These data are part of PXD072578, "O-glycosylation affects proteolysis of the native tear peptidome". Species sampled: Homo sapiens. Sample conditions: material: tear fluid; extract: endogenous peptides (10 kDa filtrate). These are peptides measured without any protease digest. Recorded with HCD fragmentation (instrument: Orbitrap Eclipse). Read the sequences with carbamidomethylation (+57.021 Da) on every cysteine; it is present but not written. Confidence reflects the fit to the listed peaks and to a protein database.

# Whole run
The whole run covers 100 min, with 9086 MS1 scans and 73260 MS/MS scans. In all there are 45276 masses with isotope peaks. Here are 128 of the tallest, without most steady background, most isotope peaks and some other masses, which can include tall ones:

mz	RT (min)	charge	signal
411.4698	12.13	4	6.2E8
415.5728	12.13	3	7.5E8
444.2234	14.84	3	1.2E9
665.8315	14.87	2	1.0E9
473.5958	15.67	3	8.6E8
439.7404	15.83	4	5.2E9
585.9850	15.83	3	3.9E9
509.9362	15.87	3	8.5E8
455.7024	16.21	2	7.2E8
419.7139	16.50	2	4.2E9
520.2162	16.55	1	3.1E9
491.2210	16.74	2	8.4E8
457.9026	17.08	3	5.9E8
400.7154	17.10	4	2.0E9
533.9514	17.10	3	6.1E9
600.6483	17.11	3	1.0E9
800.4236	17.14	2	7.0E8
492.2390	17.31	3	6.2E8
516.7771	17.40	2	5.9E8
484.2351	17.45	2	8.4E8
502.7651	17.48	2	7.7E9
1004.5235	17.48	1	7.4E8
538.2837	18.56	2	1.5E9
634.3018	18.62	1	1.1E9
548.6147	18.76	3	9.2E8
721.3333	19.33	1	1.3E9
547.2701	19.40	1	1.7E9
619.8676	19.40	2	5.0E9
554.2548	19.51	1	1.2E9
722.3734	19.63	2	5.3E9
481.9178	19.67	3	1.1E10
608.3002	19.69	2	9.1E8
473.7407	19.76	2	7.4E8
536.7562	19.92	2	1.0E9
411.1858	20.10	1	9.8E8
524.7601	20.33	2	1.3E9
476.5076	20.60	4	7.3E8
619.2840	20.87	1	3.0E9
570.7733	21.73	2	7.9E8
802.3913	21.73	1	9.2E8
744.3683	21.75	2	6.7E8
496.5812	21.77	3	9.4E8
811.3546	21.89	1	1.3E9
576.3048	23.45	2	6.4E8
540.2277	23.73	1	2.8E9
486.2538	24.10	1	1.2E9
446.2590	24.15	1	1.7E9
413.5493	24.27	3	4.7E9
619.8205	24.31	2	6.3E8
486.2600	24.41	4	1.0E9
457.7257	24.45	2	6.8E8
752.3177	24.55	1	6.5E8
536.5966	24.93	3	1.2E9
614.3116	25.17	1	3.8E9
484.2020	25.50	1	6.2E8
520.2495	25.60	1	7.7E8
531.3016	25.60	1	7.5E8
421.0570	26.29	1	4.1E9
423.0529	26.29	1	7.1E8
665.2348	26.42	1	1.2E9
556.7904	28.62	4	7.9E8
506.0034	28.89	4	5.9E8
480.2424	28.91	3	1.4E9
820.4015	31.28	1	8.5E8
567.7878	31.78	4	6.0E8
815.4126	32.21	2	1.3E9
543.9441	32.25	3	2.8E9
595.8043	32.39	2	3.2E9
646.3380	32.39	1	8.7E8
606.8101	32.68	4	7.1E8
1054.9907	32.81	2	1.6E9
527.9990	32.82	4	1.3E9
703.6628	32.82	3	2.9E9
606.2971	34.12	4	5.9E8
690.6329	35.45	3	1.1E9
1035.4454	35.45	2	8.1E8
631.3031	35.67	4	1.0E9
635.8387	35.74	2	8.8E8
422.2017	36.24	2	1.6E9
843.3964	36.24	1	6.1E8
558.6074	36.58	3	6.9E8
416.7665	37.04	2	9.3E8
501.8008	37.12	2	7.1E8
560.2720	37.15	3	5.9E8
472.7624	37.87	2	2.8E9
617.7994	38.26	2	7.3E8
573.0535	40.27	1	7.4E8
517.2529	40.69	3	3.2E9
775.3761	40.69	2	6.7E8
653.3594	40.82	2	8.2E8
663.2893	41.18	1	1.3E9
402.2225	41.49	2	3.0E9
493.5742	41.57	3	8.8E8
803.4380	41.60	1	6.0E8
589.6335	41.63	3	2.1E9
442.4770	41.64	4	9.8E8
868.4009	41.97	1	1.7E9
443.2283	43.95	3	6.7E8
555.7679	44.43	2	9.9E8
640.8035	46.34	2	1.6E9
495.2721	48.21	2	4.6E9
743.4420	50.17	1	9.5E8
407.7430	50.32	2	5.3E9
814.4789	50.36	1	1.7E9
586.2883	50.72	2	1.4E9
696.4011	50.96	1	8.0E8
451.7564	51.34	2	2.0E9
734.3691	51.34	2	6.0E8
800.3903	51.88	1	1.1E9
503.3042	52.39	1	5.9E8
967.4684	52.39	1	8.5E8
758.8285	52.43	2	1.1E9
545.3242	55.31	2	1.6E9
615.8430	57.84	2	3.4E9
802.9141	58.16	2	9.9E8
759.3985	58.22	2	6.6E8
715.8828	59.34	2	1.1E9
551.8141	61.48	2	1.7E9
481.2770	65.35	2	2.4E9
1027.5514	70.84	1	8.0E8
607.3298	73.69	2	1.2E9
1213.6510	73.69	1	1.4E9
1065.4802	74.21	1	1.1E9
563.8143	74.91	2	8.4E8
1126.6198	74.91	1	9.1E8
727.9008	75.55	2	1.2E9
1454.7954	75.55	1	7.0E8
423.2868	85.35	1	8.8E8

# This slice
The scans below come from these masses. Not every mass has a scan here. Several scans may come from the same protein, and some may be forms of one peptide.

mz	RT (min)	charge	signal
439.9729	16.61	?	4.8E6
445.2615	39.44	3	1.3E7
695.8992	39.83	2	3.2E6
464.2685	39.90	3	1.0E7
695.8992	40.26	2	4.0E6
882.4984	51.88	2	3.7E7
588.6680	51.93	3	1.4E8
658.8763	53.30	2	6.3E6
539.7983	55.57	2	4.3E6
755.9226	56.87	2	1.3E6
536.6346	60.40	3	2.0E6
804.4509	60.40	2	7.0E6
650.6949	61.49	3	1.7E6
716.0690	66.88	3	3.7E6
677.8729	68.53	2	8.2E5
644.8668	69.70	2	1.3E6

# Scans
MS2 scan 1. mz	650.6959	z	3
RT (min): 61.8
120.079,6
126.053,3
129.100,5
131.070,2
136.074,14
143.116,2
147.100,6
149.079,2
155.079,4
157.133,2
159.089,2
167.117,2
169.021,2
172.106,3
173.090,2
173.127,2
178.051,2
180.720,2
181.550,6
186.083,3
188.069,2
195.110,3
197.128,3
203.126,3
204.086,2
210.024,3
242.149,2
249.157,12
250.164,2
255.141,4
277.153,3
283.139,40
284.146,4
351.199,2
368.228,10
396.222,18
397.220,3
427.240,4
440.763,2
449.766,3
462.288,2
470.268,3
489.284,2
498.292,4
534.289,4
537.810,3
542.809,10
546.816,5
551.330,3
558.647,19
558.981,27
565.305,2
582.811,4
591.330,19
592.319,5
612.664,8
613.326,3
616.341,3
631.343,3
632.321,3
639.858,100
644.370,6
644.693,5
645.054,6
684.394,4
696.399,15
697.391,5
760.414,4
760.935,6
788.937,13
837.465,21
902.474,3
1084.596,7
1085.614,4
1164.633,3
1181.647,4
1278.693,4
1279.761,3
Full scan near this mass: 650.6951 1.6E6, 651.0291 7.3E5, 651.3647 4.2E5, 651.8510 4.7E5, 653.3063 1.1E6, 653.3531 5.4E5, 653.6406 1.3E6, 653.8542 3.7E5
Matches:
#1 YLPGQLPPPPLYRPRW - very likely
Source protein: Opiorphin prepropeptide (OPRPN, Q99935)
Peak identities: 136.074 (imm Y), 159.089 (imm W), 167.117 (int PP-CO), 195.110 (int PP), 242.149 (int QL), 249.157 (a2), 277.153 (b2), 283.139 (int PGQ), 396.222 (int LPGQ), 534.289 (y8-NH3²⁺), 542.809 (y8²⁺), 558.647 (y14³⁺), 558.981 (y14³⁺+i), 582.811 (y9-NH3²⁺), 591.330 (y9²⁺), 631.343 (y10-NH3²⁺), 639.858 (y10²⁺), 644.693 (prec-H2O³⁺), 696.399 (y11²⁺), 788.937 (y13²⁺), 837.465 (y14²⁺), 1084.596 (y8), 1164.633 (y9-NH3), 1181.647 (y9), 1278.693 (y10)

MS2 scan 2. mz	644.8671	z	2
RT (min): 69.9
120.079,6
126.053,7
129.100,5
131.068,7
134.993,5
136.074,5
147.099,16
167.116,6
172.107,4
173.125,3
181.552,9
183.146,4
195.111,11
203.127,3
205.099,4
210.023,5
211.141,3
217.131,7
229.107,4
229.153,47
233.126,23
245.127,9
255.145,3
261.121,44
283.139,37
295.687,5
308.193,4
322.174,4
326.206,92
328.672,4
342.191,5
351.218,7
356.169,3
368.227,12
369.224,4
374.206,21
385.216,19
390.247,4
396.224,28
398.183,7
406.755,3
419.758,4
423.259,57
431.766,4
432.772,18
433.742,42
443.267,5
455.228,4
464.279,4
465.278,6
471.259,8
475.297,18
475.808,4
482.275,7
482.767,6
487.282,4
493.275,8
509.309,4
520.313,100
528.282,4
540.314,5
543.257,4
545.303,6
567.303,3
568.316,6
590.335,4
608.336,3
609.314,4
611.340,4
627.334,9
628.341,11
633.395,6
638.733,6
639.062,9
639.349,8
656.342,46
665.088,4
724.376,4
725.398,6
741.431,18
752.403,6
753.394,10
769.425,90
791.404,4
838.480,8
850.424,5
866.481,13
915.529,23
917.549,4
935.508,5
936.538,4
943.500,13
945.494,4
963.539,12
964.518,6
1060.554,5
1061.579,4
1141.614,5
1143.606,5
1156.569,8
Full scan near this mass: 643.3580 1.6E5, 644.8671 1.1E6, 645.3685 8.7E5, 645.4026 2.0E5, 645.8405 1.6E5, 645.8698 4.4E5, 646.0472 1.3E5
Matches:
#1 PYLPGQLPPPPL - near certain
Source protein: Opiorphin prepropeptide (OPRPN, Q99935)
Peak identities: 136.074 (imm Y), 167.116 (int PP-CO), 195.111 (int PP), 229.153 (y2), 233.126 (a2), 261.121 (b2), 283.139 (int PGQ), 326.206 (y3), 374.206 (b3), 396.224 (int LPGQ), 423.259 (y4), 443.267 (a4), 471.259 (b4), 493.275 (int PGQLP), 520.313 (y5), 528.282 (b5), 628.341 (a6), 633.395 (y6), 656.342 (b6), 741.431 (a7), 752.403 (b7-NH3), 769.425 (b7), 838.480 (a8), 866.481 (b8), 915.529 (y9), 963.539 (b9)

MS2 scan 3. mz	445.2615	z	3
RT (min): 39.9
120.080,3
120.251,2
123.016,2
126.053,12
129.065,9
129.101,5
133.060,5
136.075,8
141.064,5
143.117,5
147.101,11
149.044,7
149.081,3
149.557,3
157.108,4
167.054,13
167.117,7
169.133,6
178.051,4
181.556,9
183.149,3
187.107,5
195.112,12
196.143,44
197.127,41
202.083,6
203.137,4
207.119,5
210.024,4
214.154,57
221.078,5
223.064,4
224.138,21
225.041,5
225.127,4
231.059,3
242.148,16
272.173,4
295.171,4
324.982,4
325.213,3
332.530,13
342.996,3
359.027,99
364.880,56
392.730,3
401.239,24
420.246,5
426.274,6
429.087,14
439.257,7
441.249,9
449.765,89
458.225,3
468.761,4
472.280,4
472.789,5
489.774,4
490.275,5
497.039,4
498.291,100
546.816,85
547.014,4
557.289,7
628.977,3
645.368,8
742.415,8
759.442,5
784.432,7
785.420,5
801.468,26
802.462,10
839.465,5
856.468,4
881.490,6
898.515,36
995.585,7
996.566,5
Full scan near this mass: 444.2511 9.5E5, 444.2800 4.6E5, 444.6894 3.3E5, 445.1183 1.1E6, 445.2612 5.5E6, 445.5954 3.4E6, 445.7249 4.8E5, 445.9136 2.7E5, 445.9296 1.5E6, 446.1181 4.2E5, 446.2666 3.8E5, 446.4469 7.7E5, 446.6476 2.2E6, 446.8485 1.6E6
Matches:
#1 QLPPPPLYRPR - near certain
Source protein: Opiorphin prepropeptide (OPRPN, Q99935)
Peak identities: 136.075 (imm Y), 157.108 (y1-H2O), 167.117 (int PP-CO), 195.112 (int PP), 214.154 (a2), 224.138 (b2-H2O), 242.148 (b2), 272.173 (y2), 332.530 (y8³⁺), 364.880 (y9³⁺), 392.730 (y6-NH3²⁺), 401.239 (y6²⁺), 439.257 (prec-H2O³⁺), 441.249 (y7-NH3²⁺), 449.765 (y7²⁺), 489.774 (y8-NH3²⁺), 498.291 (y8²⁺), 546.816 (y9²⁺), 801.468 (y6), 881.490 (y7-NH3), 898.515 (y7), 995.585 (y8)

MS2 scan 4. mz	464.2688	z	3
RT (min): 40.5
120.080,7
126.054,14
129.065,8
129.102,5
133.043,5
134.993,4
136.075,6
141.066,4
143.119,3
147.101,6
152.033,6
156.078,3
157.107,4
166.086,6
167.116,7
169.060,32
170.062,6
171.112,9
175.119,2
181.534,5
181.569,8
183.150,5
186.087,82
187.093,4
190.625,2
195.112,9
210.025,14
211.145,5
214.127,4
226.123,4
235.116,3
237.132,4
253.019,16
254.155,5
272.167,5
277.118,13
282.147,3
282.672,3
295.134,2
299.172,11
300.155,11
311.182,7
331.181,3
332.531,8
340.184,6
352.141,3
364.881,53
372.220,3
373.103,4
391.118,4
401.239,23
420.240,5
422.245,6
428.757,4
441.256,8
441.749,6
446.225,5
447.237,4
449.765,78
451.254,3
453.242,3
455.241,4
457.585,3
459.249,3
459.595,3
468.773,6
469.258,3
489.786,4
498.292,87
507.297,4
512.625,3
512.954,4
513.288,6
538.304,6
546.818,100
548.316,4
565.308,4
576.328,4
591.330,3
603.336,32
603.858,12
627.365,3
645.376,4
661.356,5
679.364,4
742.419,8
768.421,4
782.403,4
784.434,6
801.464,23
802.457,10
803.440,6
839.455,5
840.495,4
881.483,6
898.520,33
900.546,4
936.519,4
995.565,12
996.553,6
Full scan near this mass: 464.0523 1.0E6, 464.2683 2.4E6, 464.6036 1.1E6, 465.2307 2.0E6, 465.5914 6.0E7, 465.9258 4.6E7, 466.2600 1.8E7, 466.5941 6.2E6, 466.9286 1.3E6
Compared with scan 3, this peptide measures about 57.02 Da heavier. Recurring here: that scan's y6, y6²⁺, y7, y7²⁺, y8, y8²⁺, y9²⁺ and y9³⁺. Moved by the same mass: scan 3's b2 to 299.172 (b3 here).
Matches:
#1 GQLPPPPLYRPR - near certain
Source protein: Opiorphin prepropeptide (OPRPN, Q99935)
Peak identities: 136.075 (imm Y), 157.107 (y1-H2O), 167.116 (int PP-CO), 169.060 (b2-NH3), 170.062 (b2-NH3+i), 175.119 (y1), 183.150 (int LP-CO), 186.087 (b2), 195.112 (int PP), 211.145 (int LP), 272.167 (y2), 282.147 (b3-NH3), 299.172 (b3), 364.881 (y9³⁺), 401.239 (y6²⁺), 441.256 (y7-NH3²⁺), 449.765 (y7²⁺), 489.786 (y8-NH3²⁺), 498.292 (y8²⁺), 538.304 (y9-NH3²⁺), 546.818 (y9²⁺), 591.330 (y4), 784.434 (y6-NH3), 801.464 (y6), 881.483 (y7-NH3), 898.520 (y7), 995.565 (y8)

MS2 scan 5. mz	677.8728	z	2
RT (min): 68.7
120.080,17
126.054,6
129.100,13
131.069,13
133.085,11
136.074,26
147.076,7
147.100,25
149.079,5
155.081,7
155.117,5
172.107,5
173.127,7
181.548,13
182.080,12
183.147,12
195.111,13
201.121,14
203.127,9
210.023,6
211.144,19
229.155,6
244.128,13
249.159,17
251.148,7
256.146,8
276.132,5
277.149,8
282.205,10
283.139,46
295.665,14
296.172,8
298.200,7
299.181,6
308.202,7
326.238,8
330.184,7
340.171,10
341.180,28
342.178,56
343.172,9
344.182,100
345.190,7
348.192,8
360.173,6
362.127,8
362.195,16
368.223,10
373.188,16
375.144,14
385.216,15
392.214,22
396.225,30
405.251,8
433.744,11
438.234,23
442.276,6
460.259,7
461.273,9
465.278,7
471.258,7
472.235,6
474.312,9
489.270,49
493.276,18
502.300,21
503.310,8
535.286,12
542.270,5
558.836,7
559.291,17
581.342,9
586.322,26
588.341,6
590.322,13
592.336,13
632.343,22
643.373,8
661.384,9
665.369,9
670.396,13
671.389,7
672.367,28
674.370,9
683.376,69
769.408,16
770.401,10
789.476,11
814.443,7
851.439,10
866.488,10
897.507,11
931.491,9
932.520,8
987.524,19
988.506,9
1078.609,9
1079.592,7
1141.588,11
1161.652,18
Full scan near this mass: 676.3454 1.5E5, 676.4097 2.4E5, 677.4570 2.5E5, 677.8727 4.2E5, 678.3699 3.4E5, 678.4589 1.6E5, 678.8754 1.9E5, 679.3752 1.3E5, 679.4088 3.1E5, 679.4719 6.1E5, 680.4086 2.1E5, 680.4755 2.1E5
Matches:
#1 YLPGQLPPPPLY - near certain
Source protein: Opiorphin prepropeptide (OPRPN, Q99935)
Peak identities: 136.074 (imm Y), 182.080 (y1), 249.159 (a2), 283.139 (int PGQ), 392.214 (y3), 396.225 (int LPGQ), 405.251 (int LPPP), 471.258 (y4-H2O), 489.270 (y4), 493.276 (int PGQLP), 502.300 (int PPPPL), 542.270 (b5-NH3), 559.291 (b5), 586.322 (y5), 672.367 (b6), 683.376 (y6), 866.488 (b8), 1078.609 (y10)

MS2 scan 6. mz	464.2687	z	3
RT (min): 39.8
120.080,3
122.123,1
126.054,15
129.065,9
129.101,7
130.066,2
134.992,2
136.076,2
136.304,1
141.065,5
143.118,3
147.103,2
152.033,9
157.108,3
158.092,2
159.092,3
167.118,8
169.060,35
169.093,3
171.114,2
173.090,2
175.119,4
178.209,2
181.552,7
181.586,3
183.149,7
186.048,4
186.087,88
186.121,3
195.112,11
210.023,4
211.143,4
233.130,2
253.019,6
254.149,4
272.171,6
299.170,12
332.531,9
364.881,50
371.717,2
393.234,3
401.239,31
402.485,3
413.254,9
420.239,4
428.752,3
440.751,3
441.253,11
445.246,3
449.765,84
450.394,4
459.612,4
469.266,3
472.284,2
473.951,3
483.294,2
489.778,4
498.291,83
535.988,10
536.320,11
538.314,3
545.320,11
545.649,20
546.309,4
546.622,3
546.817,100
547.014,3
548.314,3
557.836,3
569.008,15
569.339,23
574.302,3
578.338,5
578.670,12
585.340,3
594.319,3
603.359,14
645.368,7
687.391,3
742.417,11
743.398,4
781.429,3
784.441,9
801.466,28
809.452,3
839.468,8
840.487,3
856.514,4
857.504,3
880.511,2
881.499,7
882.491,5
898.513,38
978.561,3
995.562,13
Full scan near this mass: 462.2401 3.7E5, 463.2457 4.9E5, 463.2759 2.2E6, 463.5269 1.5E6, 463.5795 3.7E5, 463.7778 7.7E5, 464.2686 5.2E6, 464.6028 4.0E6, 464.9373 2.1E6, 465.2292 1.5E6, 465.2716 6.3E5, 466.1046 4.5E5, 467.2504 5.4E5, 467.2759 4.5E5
The same precursor as scan 4. The peaks in common include scan 4's y1, y2, y6, y6²⁺, y7²⁺, y8²⁺, y9²⁺ and y9³⁺.
Matches:
#1 GQLPPPPLYRPR - near certain
Source protein: Opiorphin prepropeptide (OPRPN, Q99935)
Peak identities: 136.076 (imm Y), 157.108 (y1-H2O), 158.092 (a2), 167.118 (int PP-CO), 169.060 (b2-NH3), 175.119 (y1), 183.149 (int LP-CO), 186.087 (b2), 195.112 (int PP), 211.143 (int LP), 272.171 (y2), 299.170 (b3), 364.881 (y9³⁺), 401.239 (y6²⁺), 441.253 (y7-NH3²⁺), 449.765 (y7²⁺), 489.778 (y8-NH3²⁺), 498.291 (y8²⁺), 546.817 (y9²⁺), 574.302 (y4-NH3), 603.359 (y10²⁺), 784.441 (y6-NH3), 801.466 (y6), 881.499 (y7-NH3)

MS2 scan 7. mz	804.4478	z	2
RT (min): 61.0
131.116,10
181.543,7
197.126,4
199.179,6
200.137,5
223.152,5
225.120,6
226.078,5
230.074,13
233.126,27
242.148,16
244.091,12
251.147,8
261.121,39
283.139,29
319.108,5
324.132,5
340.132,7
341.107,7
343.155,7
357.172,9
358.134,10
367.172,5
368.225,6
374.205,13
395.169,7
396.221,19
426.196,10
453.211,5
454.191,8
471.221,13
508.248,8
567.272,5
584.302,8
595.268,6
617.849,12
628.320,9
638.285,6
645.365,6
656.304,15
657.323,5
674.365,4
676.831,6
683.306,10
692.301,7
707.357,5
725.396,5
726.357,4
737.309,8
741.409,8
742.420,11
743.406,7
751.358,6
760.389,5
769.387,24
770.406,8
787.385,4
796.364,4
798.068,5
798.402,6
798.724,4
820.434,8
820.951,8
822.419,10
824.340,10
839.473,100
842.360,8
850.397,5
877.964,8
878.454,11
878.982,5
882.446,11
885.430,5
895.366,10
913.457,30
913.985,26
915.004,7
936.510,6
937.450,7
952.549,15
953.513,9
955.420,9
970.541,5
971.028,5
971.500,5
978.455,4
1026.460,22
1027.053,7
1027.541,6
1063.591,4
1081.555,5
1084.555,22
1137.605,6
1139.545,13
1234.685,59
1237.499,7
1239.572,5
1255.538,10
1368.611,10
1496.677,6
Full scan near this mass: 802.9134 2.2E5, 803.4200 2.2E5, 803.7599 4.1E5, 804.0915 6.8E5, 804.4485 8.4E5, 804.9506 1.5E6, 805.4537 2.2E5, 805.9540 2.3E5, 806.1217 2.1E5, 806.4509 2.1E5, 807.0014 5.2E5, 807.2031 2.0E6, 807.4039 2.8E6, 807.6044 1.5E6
Against scan 5, the neutral mass is about 253.15 Da heavier. Shifted by that mass: scan 5's y3 to 645.365 (y5 here), y4 to 742.420 (y6 here), y5 to 839.473 (y7 here).
Matches:
#1 PYLPGQLPPPPLYR - very likely
Source protein: Opiorphin prepropeptide (OPRPN, Q99935)
Peak identities: 233.126 (a2), 261.121 (b2), 283.139 (int PGQ), 374.205 (b3), 396.221 (int LPGQ), 617.849 (y11²⁺), 645.365 (y5), 725.396 (y6-NH3), 742.420 (y6), 839.473 (y7), 952.549 (y8), 1063.591 (y9-NH3), 1234.685 (y11)

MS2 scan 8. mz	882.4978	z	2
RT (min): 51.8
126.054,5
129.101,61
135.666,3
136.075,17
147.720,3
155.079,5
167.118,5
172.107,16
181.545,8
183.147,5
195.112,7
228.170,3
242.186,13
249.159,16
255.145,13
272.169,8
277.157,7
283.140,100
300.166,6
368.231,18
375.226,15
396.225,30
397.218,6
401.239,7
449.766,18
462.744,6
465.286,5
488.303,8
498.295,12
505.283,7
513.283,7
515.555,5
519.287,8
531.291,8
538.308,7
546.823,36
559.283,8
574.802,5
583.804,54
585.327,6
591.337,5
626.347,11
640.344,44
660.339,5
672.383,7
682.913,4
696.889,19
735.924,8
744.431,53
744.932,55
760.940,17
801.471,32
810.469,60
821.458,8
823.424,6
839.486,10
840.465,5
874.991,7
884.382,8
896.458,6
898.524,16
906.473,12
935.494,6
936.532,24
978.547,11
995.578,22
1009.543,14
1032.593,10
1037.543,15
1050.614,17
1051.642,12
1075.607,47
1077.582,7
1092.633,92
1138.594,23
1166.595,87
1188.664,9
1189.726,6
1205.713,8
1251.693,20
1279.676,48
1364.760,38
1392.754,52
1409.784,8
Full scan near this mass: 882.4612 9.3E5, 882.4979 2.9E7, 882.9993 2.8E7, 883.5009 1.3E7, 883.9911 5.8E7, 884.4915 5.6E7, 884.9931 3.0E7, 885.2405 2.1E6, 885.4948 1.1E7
Compared with scan 1, the neutral mass is about 186.08 Da lighter. Recurring here: scan 1's b2. Moved by the same mass, divided by the ion's charge: scan 1's y8 to 898.524 (y7 here), y8²⁺ to 449.766 (y7²⁺ here), y9 to 995.578 (y8 here), y9²⁺ to 498.295 (y8²⁺ here), y10²⁺ to 546.823 (y9²⁺ here).
Matches:
#1 YLPGQLPPPPLYRPR - near certain
Source protein: Opiorphin prepropeptide (OPRPN, Q99935)
Peak identities: 136.075 (imm Y), 249.159 (a2), 255.145 (y2-NH3), 272.169 (y2), 277.157 (b2), 283.140 (int PGQ), 396.225 (int LPGQ), 449.766 (y7²⁺), 498.295 (y8²⁺), 531.291 (a5), 538.308 (y9-NH3²⁺), 546.823 (y9²⁺), 559.283 (b5), 591.337 (y4), 672.383 (b6), 735.924 (y13-NH3²⁺), 744.431 (y13²⁺), 744.932 (y13²⁺+i), 801.471 (y6), 898.524 (y7), 978.547 (y8-NH3), 995.578 (y8), 1075.607 (y9-NH3), 1092.633 (y9), 1205.713 (y10)

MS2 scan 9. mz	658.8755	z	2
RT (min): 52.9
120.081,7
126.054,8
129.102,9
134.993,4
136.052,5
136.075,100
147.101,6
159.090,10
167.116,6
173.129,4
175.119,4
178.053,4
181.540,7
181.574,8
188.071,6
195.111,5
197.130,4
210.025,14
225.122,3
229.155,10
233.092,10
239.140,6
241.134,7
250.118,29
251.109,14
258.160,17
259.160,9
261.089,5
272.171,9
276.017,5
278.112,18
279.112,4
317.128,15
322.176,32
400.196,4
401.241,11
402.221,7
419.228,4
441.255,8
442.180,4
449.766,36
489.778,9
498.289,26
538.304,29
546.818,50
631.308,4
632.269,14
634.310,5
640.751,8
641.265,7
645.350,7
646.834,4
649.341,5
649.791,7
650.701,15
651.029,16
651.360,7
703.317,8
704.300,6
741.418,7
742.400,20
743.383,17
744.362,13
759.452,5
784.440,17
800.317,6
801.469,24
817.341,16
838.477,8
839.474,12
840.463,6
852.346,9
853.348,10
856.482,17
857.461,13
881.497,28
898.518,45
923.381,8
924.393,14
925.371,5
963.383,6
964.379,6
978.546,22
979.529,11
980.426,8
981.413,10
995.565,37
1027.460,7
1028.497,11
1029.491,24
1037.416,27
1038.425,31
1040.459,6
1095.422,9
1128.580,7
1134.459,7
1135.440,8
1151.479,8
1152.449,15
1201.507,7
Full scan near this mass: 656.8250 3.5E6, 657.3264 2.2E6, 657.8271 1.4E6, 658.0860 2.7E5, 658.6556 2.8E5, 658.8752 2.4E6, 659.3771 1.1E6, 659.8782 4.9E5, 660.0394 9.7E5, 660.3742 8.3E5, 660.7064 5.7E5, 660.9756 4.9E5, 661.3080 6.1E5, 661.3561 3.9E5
Compared with scan 3, the neutral mass is about 17.03 Da lighter. The peaks in common include scan 3's y2, y6, y6²⁺, y7, y7²⁺, y8, y8²⁺ and y9²⁺. Moved by the same mass: that scan's b2 to 225.122.
Matches:
#1 [Gln->pyro-Glu]-QLPPPPLYRPR - near certain
Source protein: Opiorphin prepropeptide (OPRPN, Q99935)
Peak identities: 136.075 (imm Y), 175.119 (y1), 197.130 (a2), 225.122 (b2), 272.171 (y2), 322.176 (b3), 401.241 (y6²⁺), 419.228 (b4), 441.255 (y7-NH3²⁺), 449.766 (y7²⁺), 489.778 (y8-NH3²⁺), 498.289 (y8²⁺), 538.304 (y9-NH3²⁺), 546.818 (y9²⁺), 784.440 (y6-NH3), 801.469 (y6), 881.497 (y7-NH3), 898.518 (y7), 978.546 (y8-NH3), 995.565 (y8)

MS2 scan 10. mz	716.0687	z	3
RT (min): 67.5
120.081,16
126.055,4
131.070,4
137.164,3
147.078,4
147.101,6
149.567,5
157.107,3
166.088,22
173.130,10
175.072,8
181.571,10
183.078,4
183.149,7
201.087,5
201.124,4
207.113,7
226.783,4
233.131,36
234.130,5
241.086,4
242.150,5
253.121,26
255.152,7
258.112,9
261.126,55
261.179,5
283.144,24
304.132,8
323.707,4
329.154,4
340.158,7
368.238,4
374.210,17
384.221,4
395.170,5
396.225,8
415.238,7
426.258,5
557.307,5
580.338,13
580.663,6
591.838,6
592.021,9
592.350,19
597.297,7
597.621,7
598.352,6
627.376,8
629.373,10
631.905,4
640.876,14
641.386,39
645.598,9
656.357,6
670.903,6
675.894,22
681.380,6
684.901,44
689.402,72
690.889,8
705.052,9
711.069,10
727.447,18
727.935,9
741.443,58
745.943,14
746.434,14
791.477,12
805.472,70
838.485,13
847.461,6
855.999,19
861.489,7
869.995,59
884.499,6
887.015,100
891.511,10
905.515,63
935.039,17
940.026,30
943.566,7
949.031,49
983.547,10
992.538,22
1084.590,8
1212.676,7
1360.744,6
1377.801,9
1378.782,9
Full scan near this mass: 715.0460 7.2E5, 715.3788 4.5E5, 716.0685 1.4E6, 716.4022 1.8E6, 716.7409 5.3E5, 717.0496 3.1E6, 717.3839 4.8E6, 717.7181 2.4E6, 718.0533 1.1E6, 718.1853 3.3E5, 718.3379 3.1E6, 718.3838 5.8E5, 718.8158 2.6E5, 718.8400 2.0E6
Relative to scan 1, this peptide measures about 196.12 Da heavier. Moved by the same mass, divided by the ion's charge: scan 1's y8²⁺ to 640.876 (y10²⁺ here), y9²⁺ to 689.402 (y11²⁺ here), y13²⁺ to 887.015 (y15²⁺ here).
Matches:
#1 PYLPGQLPPPPLYRPRWV - very likely
Source protein: Opiorphin prepropeptide (OPRPN, Q99935)
Peak identities: 233.131 (a2), 261.126 (b2), 283.144 (int PGQ), 374.210 (b3), 592.350 (y9²⁺), 629.373 (y16³⁺), 640.876 (y10²⁺), 656.357 (b6), 689.402 (y11²⁺), 745.943 (y12²⁺), 838.485 (y14²⁺), 887.015 (y15²⁺), 935.039 (y16-NH3²⁺), 943.566 (y16²⁺), 1377.801 (y11)

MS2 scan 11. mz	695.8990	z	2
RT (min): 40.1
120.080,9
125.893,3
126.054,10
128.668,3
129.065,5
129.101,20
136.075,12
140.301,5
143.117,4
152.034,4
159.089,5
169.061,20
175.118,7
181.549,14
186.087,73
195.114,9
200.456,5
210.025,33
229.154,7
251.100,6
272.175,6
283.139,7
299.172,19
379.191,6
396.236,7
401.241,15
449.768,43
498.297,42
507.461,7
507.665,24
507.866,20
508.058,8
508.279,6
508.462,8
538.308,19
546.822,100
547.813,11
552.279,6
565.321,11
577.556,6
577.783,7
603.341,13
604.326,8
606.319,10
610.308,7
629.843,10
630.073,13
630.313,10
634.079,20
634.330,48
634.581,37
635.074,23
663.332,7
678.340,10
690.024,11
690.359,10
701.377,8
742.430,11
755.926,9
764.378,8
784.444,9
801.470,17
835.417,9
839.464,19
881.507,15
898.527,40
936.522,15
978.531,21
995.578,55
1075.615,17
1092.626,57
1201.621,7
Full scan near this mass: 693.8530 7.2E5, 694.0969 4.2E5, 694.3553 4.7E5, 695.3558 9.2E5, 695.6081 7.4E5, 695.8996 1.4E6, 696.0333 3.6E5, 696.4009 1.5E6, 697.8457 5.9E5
Same neutral mass as scan 6, at another charge and at about the same time. Shared peaks include scan 6's b3, y1, y2, y6, y6²⁺, y7²⁺, y8²⁺ and y9²⁺.
Matches:
#1 GQLPPPPLYRPR - near certain
Source protein: Opiorphin prepropeptide (OPRPN, Q99935)
Peak identities: 136.075 (imm Y), 169.061 (b2-NH3), 175.118 (y1), 186.087 (b2), 195.114 (int PP), 272.175 (y2), 299.172 (b3), 379.191 (b4-NH3), 401.241 (y6²⁺), 449.768 (y7²⁺), 498.297 (y8²⁺), 538.308 (y9-NH3²⁺), 546.822 (y9²⁺), 784.444 (y6-NH3), 801.470 (y6), 881.507 (y7-NH3), 898.527 (y7), 995.578 (y8), 1075.615 (y9-NH3), 1092.626 (y9)

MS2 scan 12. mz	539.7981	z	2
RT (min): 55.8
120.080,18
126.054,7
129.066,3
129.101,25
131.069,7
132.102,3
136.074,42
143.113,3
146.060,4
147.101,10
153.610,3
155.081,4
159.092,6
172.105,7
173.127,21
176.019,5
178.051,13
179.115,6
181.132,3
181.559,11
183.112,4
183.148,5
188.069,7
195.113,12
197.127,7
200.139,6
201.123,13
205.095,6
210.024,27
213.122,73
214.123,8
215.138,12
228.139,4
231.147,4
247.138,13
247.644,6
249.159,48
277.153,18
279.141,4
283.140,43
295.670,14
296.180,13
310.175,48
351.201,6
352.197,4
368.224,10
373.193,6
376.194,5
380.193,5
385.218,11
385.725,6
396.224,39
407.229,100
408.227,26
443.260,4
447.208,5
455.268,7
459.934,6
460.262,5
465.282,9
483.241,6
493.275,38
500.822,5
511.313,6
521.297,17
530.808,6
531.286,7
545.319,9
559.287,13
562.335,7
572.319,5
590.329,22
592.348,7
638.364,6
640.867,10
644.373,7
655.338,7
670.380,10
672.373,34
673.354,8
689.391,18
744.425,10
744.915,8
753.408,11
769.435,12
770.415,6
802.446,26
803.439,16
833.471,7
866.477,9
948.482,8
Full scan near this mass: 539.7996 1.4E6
Compared with scan 2, this peptide measures about 210.14 Da lighter. Moved by the same mass: that scan's b7 to 559.287 (b5 here), y4 to 213.122 (y2 here), y5 to 310.175 (y3 here).
Matches:
#1 YLPGQLPPPP - near certain
Source protein: Opiorphin prepropeptide (OPRPN, Q99935)
Peak identities: 136.074 (imm Y), 195.113 (y2-H2O), 213.122 (y2), 214.123 (y2+i), 249.159 (a2), 277.153 (b2), 283.140 (int PGQ), 310.175 (y3), 396.224 (int LPGQ), 407.229 (y4), 493.275 (int PGQLP), 531.286 (prec-NH3²⁺), 559.287 (b5), 590.329 (int PGQLPP), 644.373 (a6), 655.338 (b6-NH3), 672.373 (b6), 769.435 (b7), 802.446 (y8), 866.477 (b8)

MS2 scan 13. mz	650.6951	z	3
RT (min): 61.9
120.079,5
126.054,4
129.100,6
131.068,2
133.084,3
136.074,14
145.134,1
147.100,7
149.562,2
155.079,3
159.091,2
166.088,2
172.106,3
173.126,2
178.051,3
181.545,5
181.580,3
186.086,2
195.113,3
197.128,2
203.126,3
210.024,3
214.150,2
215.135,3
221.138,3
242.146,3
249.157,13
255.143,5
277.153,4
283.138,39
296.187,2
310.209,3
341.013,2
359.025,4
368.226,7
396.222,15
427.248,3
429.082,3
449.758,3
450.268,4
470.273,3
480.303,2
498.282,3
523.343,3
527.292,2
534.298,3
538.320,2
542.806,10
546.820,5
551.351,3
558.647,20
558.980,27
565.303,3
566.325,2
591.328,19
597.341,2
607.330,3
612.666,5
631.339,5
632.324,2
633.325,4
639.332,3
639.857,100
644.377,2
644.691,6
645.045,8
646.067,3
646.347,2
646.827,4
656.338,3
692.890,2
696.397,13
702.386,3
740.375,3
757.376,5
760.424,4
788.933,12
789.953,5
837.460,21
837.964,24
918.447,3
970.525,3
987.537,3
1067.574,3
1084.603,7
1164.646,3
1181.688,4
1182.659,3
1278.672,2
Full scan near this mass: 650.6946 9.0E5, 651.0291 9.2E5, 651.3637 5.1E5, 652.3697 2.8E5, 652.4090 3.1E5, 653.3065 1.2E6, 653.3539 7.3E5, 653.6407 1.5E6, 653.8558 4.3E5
Same precursor as scan 1 and at about the same time. Shared peaks include scan 1's y8, y8²⁺, y9²⁺, y10²⁺, y11²⁺, y13²⁺, y14²⁺ and y14³⁺.
Matches:
#1 YLPGQLPPPPLYRPRW - near certain
Source protein: Opiorphin prepropeptide (OPRPN, Q99935)
Peak identities: 136.074 (imm Y), 155.079 (int PG), 159.091 (imm W), 186.086 (int GQ), 195.113 (int PP), 249.157 (a2), 277.153 (b2), 283.138 (int PGQ), 396.222 (int LPGQ), 534.298 (y8-NH3²⁺), 542.806 (y8²⁺), 558.647 (y14³⁺), 558.980 (y14³⁺+i), 591.328 (y9²⁺), 631.339 (y10-NH3²⁺), 639.857 (y10²⁺), 644.691 (prec-H2O³⁺), 696.397 (y11²⁺), 760.424 (y12²⁺), 788.933 (y13²⁺), 837.460 (y14²⁺), 837.964 (y14²⁺+i), 970.525 (y7-NH3), 987.537 (y7), 1067.574 (y8-NH3), 1084.603 (y8)

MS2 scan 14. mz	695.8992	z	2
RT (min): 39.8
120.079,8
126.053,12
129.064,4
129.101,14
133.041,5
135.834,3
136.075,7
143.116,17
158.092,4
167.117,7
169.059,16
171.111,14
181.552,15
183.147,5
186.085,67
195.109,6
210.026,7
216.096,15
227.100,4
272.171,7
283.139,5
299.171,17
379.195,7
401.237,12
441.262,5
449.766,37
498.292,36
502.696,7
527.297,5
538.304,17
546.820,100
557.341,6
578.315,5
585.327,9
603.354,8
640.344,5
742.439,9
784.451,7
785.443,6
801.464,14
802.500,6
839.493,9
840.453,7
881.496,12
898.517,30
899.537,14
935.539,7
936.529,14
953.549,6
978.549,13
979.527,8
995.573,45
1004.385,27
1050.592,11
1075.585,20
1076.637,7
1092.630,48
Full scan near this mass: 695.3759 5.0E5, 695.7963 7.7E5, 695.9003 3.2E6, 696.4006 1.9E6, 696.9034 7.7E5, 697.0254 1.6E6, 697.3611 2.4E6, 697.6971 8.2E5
The same precursor as scan 11 and at about the same time. The peaks in common include that scan's y6, y6²⁺, y7, y7²⁺, y8, y8²⁺, y9 and y9²⁺.
Matches:
#1 GQLPPPPLYRPR - near certain
Source protein: Opiorphin prepropeptide (OPRPN, Q99935)
Peak identities: 136.075 (imm Y), 158.092 (a2), 169.059 (b2-NH3), 186.085 (b2), 272.171 (y2), 299.171 (b3), 379.195 (b4-NH3), 401.237 (y6²⁺), 441.262 (y7-NH3²⁺), 449.766 (y7²⁺), 498.292 (y8²⁺), 538.304 (y9-NH3²⁺), 546.820 (y9²⁺), 603.354 (y10²⁺), 784.451 (y6-NH3), 801.464 (y6), 881.496 (y7-NH3), 898.517 (y7), 978.549 (y8-NH3), 995.573 (y8), 1075.585 (y9-NH3), 1092.630 (y9)

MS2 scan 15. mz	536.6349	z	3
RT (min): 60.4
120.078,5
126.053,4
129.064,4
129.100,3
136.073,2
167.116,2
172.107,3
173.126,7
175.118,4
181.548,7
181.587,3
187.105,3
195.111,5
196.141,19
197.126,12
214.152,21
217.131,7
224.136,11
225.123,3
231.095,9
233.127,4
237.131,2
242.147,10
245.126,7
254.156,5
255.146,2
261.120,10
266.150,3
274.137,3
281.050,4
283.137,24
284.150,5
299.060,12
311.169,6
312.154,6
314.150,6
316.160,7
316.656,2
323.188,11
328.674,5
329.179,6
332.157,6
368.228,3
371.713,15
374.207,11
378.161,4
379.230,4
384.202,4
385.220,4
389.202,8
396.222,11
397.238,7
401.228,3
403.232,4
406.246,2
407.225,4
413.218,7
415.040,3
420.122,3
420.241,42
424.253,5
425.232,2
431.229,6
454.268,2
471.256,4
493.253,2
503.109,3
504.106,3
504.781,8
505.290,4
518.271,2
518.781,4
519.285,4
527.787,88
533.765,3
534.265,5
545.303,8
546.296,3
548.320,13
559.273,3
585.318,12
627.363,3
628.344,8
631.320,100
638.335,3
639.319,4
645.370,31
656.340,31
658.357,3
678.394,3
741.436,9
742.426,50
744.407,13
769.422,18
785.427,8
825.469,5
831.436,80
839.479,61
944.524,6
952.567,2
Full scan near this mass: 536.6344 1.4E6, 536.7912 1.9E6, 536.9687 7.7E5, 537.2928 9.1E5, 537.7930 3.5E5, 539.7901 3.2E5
The same neutral mass as scan 7, at another charge. Shared peaks include scan 7's b2, b3, y5, y6, y7 and y8.
Matches:
#1 PYLPGQLPPPPLYR - near certain
Source protein: Opiorphin prepropeptide (OPRPN, Q99935)
Peak identities: 136.073 (imm Y), 175.118 (y1), 233.127 (a2), 261.120 (b2), 266.150 (y4-NH3²⁺), 283.137 (int PGQ), 323.188 (y5²⁺), 371.713 (y6²⁺), 374.207 (b3), 396.222 (int LPGQ), 420.241 (y7²⁺), 431.229 (int YLPG), 471.256 (b4), 548.320 (y4), 628.344 (y5-NH3), 638.335 (b6-H2O), 639.319 (b6-NH3), 645.370 (y5), 656.340 (b6), 742.426 (y6), 769.422 (b7), 839.479 (y7), 952.567 (y8)

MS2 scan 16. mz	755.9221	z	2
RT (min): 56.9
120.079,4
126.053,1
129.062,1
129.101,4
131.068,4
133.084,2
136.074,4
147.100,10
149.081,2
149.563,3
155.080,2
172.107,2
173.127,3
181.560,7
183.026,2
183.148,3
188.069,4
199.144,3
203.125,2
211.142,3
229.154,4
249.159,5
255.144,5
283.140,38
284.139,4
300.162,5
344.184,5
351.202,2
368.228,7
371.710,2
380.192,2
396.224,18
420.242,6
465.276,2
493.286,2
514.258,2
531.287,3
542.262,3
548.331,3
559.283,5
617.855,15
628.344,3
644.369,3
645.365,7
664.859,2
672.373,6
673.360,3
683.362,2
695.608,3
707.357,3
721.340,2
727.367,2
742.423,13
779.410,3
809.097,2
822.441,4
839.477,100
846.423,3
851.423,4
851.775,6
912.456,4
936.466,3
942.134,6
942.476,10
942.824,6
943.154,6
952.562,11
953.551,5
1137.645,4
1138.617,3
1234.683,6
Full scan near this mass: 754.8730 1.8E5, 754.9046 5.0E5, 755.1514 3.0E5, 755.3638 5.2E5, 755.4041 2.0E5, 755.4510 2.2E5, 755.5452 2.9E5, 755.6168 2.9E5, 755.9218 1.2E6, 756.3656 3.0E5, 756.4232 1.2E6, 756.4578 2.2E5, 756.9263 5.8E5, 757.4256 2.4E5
Relative to scan 7, this peptide measures about 97.05 Da lighter. Recurring here: that scan's y5, y6, y7, y8, y11 and y11²⁺.
Matches:
#1 YLPGQLPPPPLYR - near certain
Source protein: Opiorphin prepropeptide (OPRPN, Q99935)
Peak identities: 136.074 (imm Y), 155.080 (int PG), 183.148 (int LP-CO), 211.142 (int LP), 249.159 (a2), 283.140 (int PGQ), 371.710 (y6²⁺), 396.224 (int LPGQ), 420.242 (y7²⁺), 531.287 (y4-NH3), 542.262 (b5-NH3), 559.283 (b5), 617.855 (y11²⁺), 628.344 (y5-NH3), 645.365 (y5), 672.373 (b6), 742.423 (y6), 822.441 (y7-NH3), 839.477 (y7), 952.562 (y8), 1137.645 (y10), 1234.683 (y11)

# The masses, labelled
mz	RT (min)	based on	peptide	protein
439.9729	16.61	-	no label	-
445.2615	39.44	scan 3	QLPPPPLYRPR	OPRPN
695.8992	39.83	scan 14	GQLPPPPLYRPR	OPRPN
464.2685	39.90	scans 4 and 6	GQLPPPPLYRPR	OPRPN
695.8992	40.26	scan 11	GQLPPPPLYRPR	OPRPN
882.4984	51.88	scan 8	YLPGQLPPPPLYRPR	OPRPN
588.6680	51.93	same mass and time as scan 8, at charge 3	YLPGQLPPPPLYRPR	OPRPN
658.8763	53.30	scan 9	[Gln->pyro-Glu]-QLPPPPLYRPR	OPRPN
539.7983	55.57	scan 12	YLPGQLPPPP	OPRPN
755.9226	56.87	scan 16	YLPGQLPPPPLYR	OPRPN
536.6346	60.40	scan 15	PYLPGQLPPPPLYR	OPRPN
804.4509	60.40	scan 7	PYLPGQLPPPPLYR	OPRPN
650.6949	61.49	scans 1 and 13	YLPGQLPPPPLYRPRW	OPRPN
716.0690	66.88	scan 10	PYLPGQLPPPPLYRPRWV	OPRPN
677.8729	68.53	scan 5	YLPGQLPPPPLY	OPRPN
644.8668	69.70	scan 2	PYLPGQLPPPPL	OPRPN

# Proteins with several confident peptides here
- Scans 1, 2, 3, 4, 5, 6, 7, 8, 9, 10, 11, 12, 13, 14, 15 and 16: 10 peptides of Opiorphin prepropeptide (OPRPN, Q99935). These scans cover residues 28-45 of its 248 residues.